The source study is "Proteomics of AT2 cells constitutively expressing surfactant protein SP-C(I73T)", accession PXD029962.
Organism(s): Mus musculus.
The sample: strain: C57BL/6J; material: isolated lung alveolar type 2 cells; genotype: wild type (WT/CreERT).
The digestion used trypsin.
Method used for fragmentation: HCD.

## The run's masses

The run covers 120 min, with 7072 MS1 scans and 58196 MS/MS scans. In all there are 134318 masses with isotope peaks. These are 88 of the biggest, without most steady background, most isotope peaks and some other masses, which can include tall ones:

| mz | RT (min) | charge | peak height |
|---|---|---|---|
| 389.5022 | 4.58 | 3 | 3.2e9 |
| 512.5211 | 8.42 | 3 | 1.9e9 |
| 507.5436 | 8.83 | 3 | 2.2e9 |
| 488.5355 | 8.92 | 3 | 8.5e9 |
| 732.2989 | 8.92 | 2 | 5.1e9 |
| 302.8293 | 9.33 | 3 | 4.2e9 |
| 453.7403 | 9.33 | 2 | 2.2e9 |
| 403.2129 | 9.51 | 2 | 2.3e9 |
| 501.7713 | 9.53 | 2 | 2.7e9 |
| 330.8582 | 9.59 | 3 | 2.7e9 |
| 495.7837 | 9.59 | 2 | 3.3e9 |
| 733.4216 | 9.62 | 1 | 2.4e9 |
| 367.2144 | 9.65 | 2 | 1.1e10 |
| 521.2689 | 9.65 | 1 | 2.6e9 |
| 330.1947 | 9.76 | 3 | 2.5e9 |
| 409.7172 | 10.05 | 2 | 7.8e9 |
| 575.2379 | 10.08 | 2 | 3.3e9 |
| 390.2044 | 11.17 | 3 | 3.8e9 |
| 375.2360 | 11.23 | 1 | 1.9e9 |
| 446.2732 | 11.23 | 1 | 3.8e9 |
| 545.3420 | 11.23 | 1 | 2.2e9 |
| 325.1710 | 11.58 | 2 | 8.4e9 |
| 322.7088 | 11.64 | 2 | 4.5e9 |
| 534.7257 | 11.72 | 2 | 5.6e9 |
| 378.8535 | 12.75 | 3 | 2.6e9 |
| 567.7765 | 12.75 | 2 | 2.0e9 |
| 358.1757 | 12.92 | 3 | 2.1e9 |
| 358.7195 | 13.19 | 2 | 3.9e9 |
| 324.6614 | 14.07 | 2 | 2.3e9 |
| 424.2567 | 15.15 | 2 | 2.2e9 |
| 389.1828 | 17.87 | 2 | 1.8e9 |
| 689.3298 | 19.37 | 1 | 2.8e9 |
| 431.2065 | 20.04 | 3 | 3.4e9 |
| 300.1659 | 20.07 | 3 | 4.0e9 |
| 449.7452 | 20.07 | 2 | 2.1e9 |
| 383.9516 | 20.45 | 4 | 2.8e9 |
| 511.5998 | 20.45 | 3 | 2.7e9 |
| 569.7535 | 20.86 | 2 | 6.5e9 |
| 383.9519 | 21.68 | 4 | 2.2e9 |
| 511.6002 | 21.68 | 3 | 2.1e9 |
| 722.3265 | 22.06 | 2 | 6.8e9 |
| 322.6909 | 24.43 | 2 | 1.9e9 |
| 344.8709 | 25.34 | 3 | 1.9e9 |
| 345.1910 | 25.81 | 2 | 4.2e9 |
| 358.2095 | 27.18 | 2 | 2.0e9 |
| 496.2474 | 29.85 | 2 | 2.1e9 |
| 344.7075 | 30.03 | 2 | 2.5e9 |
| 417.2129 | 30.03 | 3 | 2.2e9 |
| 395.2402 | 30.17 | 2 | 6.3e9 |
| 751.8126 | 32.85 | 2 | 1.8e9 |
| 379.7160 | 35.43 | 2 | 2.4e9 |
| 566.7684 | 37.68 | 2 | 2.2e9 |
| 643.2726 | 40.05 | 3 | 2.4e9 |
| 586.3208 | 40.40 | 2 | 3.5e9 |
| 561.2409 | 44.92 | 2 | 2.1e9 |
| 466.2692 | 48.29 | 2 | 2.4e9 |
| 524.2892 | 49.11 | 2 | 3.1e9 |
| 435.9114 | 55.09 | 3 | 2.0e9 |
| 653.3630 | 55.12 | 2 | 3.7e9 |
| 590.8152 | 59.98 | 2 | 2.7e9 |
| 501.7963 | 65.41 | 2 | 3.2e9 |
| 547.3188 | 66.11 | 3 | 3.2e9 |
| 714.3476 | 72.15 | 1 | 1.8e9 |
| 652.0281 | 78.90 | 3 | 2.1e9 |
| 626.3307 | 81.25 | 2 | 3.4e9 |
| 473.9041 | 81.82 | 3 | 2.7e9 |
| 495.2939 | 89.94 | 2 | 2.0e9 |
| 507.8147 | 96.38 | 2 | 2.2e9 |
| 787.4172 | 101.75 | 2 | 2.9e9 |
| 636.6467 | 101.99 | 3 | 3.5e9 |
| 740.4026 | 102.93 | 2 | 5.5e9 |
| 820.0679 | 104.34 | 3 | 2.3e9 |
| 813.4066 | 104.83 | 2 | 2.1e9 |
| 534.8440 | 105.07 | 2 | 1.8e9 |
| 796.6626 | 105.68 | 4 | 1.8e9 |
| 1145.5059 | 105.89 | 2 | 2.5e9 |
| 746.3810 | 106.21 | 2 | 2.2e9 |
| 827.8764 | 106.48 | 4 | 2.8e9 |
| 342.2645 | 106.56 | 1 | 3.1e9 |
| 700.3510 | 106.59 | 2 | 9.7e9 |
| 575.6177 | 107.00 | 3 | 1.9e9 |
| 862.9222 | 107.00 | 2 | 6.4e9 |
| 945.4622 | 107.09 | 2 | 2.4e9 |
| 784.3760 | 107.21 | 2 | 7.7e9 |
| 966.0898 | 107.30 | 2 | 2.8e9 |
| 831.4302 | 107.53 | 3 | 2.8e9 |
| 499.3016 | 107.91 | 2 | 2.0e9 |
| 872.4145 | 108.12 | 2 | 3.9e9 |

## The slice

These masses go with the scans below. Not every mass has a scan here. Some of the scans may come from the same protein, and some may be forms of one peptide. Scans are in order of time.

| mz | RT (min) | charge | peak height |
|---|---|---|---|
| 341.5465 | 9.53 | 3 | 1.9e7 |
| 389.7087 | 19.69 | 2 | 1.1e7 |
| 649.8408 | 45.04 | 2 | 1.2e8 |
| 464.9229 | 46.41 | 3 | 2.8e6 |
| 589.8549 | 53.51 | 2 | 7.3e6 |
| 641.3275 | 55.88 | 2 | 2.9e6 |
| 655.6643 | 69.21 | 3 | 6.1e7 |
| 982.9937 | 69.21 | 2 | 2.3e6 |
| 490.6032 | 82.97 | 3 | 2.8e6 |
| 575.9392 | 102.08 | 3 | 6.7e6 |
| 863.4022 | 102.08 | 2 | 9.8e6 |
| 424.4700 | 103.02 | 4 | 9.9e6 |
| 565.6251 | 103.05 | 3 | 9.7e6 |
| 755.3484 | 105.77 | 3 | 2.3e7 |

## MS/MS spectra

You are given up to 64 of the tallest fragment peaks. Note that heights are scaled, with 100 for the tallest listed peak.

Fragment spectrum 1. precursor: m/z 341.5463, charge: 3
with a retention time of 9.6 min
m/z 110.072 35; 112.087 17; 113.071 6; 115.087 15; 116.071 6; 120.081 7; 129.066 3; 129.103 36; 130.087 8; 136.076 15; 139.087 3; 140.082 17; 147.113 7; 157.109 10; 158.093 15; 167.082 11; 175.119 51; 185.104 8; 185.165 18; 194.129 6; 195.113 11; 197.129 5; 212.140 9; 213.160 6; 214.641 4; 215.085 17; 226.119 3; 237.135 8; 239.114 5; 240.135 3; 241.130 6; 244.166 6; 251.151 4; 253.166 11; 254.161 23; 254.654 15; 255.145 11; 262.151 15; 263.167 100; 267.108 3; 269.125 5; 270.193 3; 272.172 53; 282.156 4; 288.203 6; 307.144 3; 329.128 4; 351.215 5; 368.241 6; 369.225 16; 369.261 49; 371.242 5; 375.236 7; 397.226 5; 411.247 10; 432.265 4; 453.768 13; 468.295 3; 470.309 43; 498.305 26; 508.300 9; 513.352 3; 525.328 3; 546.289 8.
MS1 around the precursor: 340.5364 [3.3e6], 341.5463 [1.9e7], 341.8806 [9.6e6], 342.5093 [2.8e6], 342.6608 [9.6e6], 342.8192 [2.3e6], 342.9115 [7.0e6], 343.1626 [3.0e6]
Interpretation: VIREPRPR
Assignment confidence: high
Runners-up: none in contention
Source protein: Fatty acid synthase (Fasn, P19096)
Identified fragments: y1 +R = 175.119, y2 +P = 272.172, y3++ +R = 214.641, y4 +P = 525.328, y4++ = 263.167, b2 +VI = 213.160, b3 +R = 369.261, b4 +E = 498.305, y1-H2O = 157.109, y1-NH3 = 158.093, y2-H2O = 254.161, y2-NH3 = 255.145, y3-NH3 = 411.247, y4-NH3 = 508.300, y4-NH3++ = 254.654, y6-NH3++ = 397.226, y7-NH3++ = 453.768, a2 = 185.165, a4 = 470.309, int. IR = 270.193, int. PRP = 351.215, Imm-R-NH3 = 112.087

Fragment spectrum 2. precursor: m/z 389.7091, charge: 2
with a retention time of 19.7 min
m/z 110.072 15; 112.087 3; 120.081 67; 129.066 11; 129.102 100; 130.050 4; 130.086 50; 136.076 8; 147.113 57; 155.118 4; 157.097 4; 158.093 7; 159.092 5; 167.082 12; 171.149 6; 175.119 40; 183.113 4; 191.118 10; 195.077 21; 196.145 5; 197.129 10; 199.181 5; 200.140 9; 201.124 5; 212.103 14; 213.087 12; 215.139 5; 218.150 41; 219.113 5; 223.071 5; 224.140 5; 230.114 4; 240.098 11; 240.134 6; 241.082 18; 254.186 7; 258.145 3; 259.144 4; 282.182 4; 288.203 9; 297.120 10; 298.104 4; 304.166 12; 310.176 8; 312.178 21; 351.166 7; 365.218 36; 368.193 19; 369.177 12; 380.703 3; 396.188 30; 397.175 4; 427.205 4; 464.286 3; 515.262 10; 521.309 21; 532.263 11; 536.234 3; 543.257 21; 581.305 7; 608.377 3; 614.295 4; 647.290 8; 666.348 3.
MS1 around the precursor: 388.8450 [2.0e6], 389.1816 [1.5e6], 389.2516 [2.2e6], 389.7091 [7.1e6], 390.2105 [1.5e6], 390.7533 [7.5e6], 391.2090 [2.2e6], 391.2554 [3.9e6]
Interpretation: QEGVFAK
Assignment confidence: high
Runners-up: none in contention
Source protein: Fatty acid synthase (Fasn, P19096)
Identified fragments: y1 +K = 147.113, y2 +A = 218.150, y3 +F = 365.218, y4 +V = 464.286, y5 +G = 521.309, y1-H2O = 129.102, y1-NH3 = 130.086, y2-H2O = 200.140, y2-NH3 = 201.124, b2-H2O = 240.098, b2-NH3 = 241.082, b3-H2O = 297.120, b3-NH3 = 298.104, b4-H2O = 396.188, b4-NH3 = 397.175, b5-H2O = 543.257, b6-H2O = 614.295, a2 = 230.114, precursor-H2O++ = 380.703, int. GV = 157.097, int. FA-CO = 191.118, int. FA = 219.113, int. GVF = 304.166, Imm-F = 120.081

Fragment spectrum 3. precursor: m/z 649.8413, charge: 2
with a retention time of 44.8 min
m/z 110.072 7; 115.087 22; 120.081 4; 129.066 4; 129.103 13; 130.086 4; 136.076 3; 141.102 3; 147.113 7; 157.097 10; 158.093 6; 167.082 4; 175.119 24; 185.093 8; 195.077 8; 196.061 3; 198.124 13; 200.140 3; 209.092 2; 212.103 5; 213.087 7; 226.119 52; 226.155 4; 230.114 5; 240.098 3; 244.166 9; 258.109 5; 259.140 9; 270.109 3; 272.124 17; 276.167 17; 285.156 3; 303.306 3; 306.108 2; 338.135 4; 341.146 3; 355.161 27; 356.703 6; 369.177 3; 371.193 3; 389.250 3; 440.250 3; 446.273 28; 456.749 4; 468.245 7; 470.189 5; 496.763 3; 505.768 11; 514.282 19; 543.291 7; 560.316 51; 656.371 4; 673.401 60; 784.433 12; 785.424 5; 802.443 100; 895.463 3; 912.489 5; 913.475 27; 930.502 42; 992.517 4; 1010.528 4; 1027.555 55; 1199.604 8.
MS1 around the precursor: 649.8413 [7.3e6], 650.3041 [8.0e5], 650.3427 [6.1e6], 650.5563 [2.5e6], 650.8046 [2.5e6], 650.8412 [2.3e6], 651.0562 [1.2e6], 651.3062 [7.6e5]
Interpretation: VGDPQELNGITR
Assignment confidence: high
Runners-up: none in contention
Source protein: Fatty acid synthase (Fasn, P19096)
Identified fragments: y1 +R = 175.119, y2 +T = 276.167, y3 +I = 389.250, y4 +G = 446.273, y5 +N = 560.316, y6 +L = 673.401, y7 +E = 802.443, y8 +Q = 930.502, y9 +P = 1027.555, y9++ = 514.282, y11 +GD = 1199.604, b2 +VG = 157.097, b3 +D = 272.124, b4 +P = 369.177, y1-NH3 = 158.093, y2-NH3 = 259.140, y5-NH3 = 543.291, y6-NH3 = 656.371, y7-H2O = 784.433, y7-NH3 = 785.424, y8-H2O = 912.489, y8-NH3 = 913.475, y8-H2O++ = 456.749, y9-NH3 = 1010.528, y9-NH3++ = 505.768, a2 = 129.103, int. DP-CO = 185.093, int. PQ-CO = 198.124, int. DP = 213.087, int. PQ = 226.119, int. QE-CO = 230.114, int. QE-H2O = 240.098, int. QE = 258.109, int. GDP = 270.109, int. LNG = 285.156, int. DPQ = 341.146, int. PQE = 355.161, int. QEL = 371.193, int. PQEL = 468.245, int. DPQE = 470.189

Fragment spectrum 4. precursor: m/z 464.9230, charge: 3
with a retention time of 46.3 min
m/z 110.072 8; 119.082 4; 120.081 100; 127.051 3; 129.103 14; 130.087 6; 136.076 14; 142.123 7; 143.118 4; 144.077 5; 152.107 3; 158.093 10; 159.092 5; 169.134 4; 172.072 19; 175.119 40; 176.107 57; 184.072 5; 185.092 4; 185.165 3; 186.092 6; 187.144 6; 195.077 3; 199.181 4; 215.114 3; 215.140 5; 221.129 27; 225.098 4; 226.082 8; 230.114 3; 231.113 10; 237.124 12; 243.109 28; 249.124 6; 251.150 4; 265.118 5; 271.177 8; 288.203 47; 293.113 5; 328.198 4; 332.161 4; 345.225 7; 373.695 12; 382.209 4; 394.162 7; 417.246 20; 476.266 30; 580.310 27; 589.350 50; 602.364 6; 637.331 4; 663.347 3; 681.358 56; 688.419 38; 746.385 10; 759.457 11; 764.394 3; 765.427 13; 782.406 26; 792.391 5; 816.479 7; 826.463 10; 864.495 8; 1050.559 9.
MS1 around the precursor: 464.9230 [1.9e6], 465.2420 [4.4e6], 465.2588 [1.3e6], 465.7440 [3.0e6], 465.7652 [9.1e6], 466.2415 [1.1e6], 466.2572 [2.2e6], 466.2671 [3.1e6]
Interpretation: LTQGEVYK[Carbamidomethyl]ELR
Assignment confidence: medium
Runners-up: none in contention
Source protein: Fatty acid synthase (Fasn, P19096), if the peptide is right
Identified fragments: y1 +R = 175.119, y2 +L = 288.203, y3 +E = 417.246, y4 +K[Carbamidomethyl] = 602.364, y5 +Y = 765.427, y6 +V = 864.495, y8 +GE = 1050.559, b2 +LT = 215.140, y1-NH3 = 158.093, y2-NH3 = 271.177, b4-H2O = 382.209, a2 = 187.144, Imm-Y = 136.076

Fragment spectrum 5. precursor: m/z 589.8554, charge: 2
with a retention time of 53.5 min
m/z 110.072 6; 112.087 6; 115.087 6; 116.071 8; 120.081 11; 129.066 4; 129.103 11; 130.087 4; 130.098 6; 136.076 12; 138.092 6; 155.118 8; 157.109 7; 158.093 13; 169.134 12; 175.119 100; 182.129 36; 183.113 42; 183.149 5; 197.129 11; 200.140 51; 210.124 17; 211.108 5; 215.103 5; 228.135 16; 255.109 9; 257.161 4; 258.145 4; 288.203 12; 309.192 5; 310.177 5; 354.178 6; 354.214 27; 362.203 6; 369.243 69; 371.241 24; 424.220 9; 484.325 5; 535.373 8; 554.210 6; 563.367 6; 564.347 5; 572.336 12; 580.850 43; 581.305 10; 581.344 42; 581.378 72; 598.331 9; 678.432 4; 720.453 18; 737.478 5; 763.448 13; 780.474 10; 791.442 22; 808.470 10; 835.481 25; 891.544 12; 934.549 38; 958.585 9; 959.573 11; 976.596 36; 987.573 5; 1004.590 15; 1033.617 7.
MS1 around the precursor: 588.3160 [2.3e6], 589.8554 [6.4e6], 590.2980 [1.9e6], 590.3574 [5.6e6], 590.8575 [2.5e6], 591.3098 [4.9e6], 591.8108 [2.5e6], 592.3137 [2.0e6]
Interpretation: QVVDRPLPVR
Assignment confidence: high
Runners-up: none in contention
Source protein: Fatty acid synthase (Fasn, P19096)
Identified fragments: y1 +R = 175.119, y3 +PV = 371.241, y4 +L = 484.325, y5 +P = 581.378, y6 +R = 737.478, y6++ = 369.243, b2 +QV = 228.135, b5 +VDR = 598.331, b7 +PL = 808.470, b9 +PV = 1004.590, y1-H2O = 157.109, y1-NH3 = 158.093, y2-NH3 = 257.161, y3-NH3 = 354.214, y5-NH3 = 564.347, y6-NH3 = 720.453, y7-NH3 = 835.481, y8-NH3 = 934.549, y9-NH3 = 1033.617, b2-H2O = 210.124, b2-NH3 = 211.108, b3-H2O = 309.192, b3-NH3 = 310.177, b4-H2O = 424.220, b5-NH3 = 581.305, b7-NH3 = 791.442, b9-NH3 = 987.573, a2 = 200.140, a7 = 780.474, a9 = 976.596, precursor-H2O++ = 580.850, precursor-NH3++ = 581.344, int. PV-CO = 169.134, int. PV = 197.129, int. VD = 215.103, Imm-R-NH3 = 112.087

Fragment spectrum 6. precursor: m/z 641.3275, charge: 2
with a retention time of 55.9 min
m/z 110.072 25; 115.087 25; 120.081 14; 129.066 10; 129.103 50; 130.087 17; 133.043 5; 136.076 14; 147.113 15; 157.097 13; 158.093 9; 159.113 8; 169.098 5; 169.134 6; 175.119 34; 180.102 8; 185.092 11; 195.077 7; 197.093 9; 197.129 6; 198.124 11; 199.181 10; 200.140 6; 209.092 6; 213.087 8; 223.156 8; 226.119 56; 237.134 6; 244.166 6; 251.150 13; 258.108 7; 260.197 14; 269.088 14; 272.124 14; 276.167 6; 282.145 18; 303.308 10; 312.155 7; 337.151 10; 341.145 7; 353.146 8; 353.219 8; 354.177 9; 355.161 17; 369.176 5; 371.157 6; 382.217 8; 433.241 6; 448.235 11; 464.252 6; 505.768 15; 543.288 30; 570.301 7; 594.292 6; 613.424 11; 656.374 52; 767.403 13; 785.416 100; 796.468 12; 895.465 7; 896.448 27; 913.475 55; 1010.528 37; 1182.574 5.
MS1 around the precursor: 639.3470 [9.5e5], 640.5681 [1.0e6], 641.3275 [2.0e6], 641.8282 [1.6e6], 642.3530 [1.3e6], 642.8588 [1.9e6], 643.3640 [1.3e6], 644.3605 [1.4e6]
Against scan 3, the neutral mass is about 17.03 Da lighter. Recurring here: that scan's b2, b3, b4, y1 and y2. Moved by the same mass: scan 3's y5 to 543.288, y6 to 656.374, y7 to 785.416, y8 to 913.475, y9 to 1010.528.
Interpretation: VGDPQELN[Ammonia-loss]GITR
Assignment confidence: medium
Runners-up: none in contention
Source protein: Fatty acid synthase (Fasn, P19096), if the peptide is right
Identified fragments: y1 +R = 175.119, y2 +T = 276.167, y5 +N[Ammonia-loss]GI = 543.288, y6 +L = 656.374, y7 +E = 785.416, y8 +Q = 913.475, y9 +P = 1010.528, y9++ = 505.768, y11 +GD = 1182.574, b2 +VG = 157.097, b3 +D = 272.124, b4 +P = 369.176, y1-NH3 = 158.093, y7-H2O = 767.403, y8-H2O = 895.465, y8-NH3 = 896.448, y8-H2O++ = 448.235, a2 = 129.103, int. DP-CO = 185.092, int. PQ-CO = 198.124, int. DP = 213.087, int. PQ = 226.119, int. QE = 258.108, int. PQE-H2O = 337.151, int. DPQ = 341.145, int. PQE = 355.161

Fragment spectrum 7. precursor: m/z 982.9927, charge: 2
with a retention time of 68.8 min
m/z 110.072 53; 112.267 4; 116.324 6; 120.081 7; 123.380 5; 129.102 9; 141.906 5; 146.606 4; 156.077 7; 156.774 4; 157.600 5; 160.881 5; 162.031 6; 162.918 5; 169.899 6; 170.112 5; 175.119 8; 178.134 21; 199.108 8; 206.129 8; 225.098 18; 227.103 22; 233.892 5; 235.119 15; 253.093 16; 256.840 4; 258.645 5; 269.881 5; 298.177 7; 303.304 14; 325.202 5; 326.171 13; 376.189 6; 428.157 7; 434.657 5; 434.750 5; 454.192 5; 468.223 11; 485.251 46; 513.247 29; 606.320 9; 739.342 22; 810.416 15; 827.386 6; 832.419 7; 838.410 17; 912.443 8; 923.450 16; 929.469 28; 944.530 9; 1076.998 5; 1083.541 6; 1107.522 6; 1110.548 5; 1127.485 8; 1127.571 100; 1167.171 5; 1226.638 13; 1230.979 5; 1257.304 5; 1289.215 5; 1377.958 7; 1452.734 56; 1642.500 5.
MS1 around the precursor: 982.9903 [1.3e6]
Interpretation: LFDHPEVPTPPESASVSR
Assignment confidence: fairly high
Runners-up: none in contention
Source protein: Fatty acid synthase (Fasn, P19096)
Identified fragments: y1 +R = 175.119, y6 = 606.320, y8 +PE = 832.419, y9 +P = 929.469, y11 +PT = 1127.571, y12 +V = 1226.638, y14 +PE = 1452.734, b3 +LFD = 376.189, b4 +H = 513.247, b6 +PE = 739.342, b7 +V = 838.410, y9-NH3 = 912.443, y11-NH3 = 1110.548, a4 = 485.251, a7 = 810.416, int. PT = 199.108, int. DH-CO = 225.098, int. PE = 227.103, int. HP = 235.119, int. DH = 253.093, int. VPT = 298.177, int. PEV = 326.171, Imm-H = 110.072, Imm-F = 120.081

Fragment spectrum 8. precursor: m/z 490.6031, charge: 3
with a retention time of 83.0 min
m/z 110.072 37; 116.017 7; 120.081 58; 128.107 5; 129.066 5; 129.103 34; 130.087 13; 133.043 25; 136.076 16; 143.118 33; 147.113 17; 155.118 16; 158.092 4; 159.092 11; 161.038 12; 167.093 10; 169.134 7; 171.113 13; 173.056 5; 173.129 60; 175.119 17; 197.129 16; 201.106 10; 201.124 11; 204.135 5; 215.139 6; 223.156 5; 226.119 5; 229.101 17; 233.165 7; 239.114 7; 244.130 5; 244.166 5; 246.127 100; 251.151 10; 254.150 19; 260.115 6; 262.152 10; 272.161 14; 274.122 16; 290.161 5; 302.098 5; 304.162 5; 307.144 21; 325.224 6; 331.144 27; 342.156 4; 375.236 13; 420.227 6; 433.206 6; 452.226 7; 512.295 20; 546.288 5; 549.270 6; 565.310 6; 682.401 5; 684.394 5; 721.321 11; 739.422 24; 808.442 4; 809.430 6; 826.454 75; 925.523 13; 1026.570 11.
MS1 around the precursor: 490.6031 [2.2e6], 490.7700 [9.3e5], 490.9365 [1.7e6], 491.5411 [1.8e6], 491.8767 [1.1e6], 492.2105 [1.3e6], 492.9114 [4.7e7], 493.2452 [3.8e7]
Interpretation: C[Carbamidomethyl]LGITVSGGIHISR
Assignment confidence: high
Runners-up: none in contention
Source protein: Fatty acid synthase (Fasn, P19096)
Identified fragments: y1 +R = 175.119, y2 +S = 262.152, y3 +I = 375.236, y4 +H = 512.295, y6 +GI = 682.401, y7 +G = 739.422, y8 +S = 826.454, y9 +V = 925.523, y10 +T = 1026.570, b2 +C[Carbamidomethyl]L = 274.122, b3 +G = 331.144, y1-NH3 = 158.092, y8-H2O = 808.442, y8-NH3 = 809.430, a1 = 133.043, a2 = 246.127, int. LG-CO = 143.118, int. LG = 171.113, int. TV-CO = 173.129, int. IT-H2O = 197.129, int. TV = 201.124, int. IT = 215.139, int. IH-CO = 223.156, int. VSG-H2O = 226.119, int. VSG = 244.130, int. IH = 251.151, int. GIT-H2O = 254.150, int. GIT = 272.161, Imm-H = 110.072

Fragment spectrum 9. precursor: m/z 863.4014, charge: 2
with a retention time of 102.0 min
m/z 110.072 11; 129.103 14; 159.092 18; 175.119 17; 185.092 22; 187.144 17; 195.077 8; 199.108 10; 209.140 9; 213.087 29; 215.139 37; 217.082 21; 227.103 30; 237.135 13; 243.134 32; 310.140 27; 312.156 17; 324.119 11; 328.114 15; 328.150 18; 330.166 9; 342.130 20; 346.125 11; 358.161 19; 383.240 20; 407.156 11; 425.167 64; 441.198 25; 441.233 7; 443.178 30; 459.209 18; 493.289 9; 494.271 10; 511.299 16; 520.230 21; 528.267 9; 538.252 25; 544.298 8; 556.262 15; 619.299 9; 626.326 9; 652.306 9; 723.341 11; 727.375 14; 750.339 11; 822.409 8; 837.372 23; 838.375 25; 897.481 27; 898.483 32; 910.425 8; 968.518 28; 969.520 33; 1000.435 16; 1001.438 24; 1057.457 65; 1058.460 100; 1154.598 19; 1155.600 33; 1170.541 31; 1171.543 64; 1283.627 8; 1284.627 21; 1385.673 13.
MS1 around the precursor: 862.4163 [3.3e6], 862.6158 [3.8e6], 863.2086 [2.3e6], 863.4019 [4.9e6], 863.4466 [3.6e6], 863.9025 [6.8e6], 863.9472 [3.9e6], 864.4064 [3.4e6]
Interpretation: DPETLLGYSMVGC[Carbamidomethyl]QR
Assignment confidence: high
Runners-up: none in contention
Source protein: Fatty acid synthase (Fasn, P19096)
Identified fragments: y1 +R = 175.119, y4 +GC[Carbamidomethyl]Q = 520.230, y5 +V = 619.299, y6 +M = 750.339, y7 +S = 837.372, y8 +Y = 1000.435, y9 +G = 1057.457, y10 +L = 1170.541, y11 +L = 1283.627, b2 +DP = 213.087, b3 +E = 342.130, b4 +T = 443.178, b5 +L = 556.262, b2-H2O = 195.077, b3-H2O = 324.119, b4-H2O = 425.167, b5-H2O = 538.252, a2 = 185.092, a5 = 528.267, int. PET-H2O = 310.140, int. PET = 328.150, int. PETL = 441.233
Looks chimeric with: LEDTLWAGLTDQHVK/2 at m/z 863.45, with b2 = 243.134, b3 = 358.161, y3 = 383.240, b4 = 459.209, y4 = 511.299, y5 = 626.326, y6 = 727.375, y8 = 897.481, y9 = 968.518, y10 = 1154.598

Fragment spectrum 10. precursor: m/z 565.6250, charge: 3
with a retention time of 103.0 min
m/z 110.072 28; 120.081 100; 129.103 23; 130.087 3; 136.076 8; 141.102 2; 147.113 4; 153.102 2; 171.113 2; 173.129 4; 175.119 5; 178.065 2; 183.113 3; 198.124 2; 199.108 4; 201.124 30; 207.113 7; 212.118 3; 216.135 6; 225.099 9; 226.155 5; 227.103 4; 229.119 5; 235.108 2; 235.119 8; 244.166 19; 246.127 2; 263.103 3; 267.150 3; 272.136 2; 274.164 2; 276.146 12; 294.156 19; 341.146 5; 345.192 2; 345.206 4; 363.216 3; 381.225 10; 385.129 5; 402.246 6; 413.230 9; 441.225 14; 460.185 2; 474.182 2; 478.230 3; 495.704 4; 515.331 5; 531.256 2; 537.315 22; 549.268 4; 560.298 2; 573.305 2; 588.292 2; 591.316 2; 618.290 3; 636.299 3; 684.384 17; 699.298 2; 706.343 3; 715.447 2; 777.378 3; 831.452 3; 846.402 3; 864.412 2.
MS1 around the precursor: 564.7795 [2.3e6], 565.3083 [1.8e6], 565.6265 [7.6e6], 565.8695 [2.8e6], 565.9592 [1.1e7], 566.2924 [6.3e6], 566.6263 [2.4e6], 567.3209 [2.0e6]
Interpretation: DLSKFDASFFGVHPK
Assignment confidence: high
Runners-up: none in contention
Source protein: Fatty acid synthase (Fasn, P19096)
Identified fragments: y1 +K = 147.113, y2 +P = 244.166, y3 +H = 381.225, y5 +GV = 537.315, y6 +F = 684.384, y7 +F = 831.452, b2 +DL = 229.119, b5 +SKF = 591.316, b6 +D = 706.343, b7 +A = 777.378, b8 +S = 864.412, y1-H2O = 129.103, y1-NH3 = 130.087, y2-H2O = 226.155, y3-H2O = 363.216, b5-H2O = 573.305, b8-H2O = 846.402, a2 = 201.124, int. SK-H2O = 198.124, int. SF-CO = 207.113, int. SK = 216.135, int. SF = 235.108, int. HP = 235.119, int. FD = 263.103, int. GVH = 294.156, int. FGVH = 441.225, int. SKFD = 478.230, Imm-H = 110.072, Imm-F = 120.081

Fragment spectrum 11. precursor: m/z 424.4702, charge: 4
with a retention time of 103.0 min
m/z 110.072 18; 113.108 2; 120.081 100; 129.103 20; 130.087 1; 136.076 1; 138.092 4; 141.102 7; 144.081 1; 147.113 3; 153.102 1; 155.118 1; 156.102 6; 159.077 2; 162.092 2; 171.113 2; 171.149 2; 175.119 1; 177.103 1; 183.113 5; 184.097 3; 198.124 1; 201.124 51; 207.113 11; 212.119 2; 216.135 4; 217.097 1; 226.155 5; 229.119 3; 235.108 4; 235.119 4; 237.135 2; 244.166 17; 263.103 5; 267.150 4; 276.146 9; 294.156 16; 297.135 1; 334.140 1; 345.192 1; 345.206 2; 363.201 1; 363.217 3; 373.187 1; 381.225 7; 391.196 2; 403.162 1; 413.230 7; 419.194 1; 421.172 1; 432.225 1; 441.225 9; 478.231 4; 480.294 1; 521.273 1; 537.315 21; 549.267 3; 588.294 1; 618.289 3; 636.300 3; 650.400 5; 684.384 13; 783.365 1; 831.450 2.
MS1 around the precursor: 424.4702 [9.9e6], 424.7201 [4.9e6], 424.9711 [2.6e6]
The same neutral mass as scan 10, in a different charge state and at about the same time. Shared peaks include scan 10's b2, y1, y2, y3, y5, y6 and y7.
Interpretation: DLSKFDASFFGVHPK
Assignment confidence: high
Runners-up: none in contention
Source protein: Fatty acid synthase (Fasn, P19096)
Identified fragments: y1 +K = 147.113, y2 +P = 244.166, y3 +H = 381.225, y4 +V = 480.294, y5 +G = 537.315, y6 +F = 684.384, y7 +F = 831.450, b2 +DL = 229.119, y1-H2O = 129.103, y1-NH3 = 130.087, y2-H2O = 226.155, y3-H2O = 363.217, a2 = 201.124, int. AS = 159.077, int. SK-H2O = 198.124, int. SF-CO = 207.113, int. SK = 216.135, int. SF-H2O = 217.097, int. SF = 235.108, int. HP = 235.119, int. VH = 237.135, int. FD = 263.103, int. GVH = 294.156, int. FDA = 334.140, int. SKF-H2O = 345.192, int. SKF = 363.201, int. KFD = 391.196, int. FDAS = 421.172, int. FGVH = 441.225, int. SKFD = 478.231, Imm-H = 110.072, Imm-F = 120.081

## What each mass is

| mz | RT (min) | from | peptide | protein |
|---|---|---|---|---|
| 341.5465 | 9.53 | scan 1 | VIREPRPR | Fasn |
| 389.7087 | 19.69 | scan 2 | QEGVFAK | Fasn |
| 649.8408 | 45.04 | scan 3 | VGDPQELNGITR | Fasn |
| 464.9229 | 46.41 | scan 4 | LTQGEVYK[Carbamidomethyl]ELR (uncertain) | Fasn, if the peptide is right |
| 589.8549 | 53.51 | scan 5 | QVVDRPLPVR | Fasn |
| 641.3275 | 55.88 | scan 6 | VGDPQELN[Ammonia-loss]GITR (uncertain) | Fasn, if the peptide is right |
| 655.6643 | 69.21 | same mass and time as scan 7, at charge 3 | LFDHPEVPTPPESASVSR | Fasn |
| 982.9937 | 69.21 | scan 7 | LFDHPEVPTPPESASVSR | Fasn |
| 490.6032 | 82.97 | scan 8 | C[Carbamidomethyl]LGITVSGGIHISR | Fasn |
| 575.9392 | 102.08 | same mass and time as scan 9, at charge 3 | DPETLLGYSMVGC[Carbamidomethyl]QR | Fasn |
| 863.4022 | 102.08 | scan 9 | DPETLLGYSMVGC[Carbamidomethyl]QR | Fasn |
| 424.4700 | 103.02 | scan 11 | DLSKFDASFFGVHPK | Fasn |
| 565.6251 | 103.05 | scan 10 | DLSKFDASFFGVHPK | Fasn |
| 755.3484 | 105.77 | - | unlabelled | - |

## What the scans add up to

- Scans 1, 2, 3, 5, 7, 8, 9, 10 and 11: 8 peptides of Fatty acid synthase (Fasn, P19096). These scans cover residues 56-70, 123-137, 299-310, 375-384, 667-673, 701-708, 968-985 and 1084-1097 of its 2504 residues. Scans 4 and 6 may belong here too.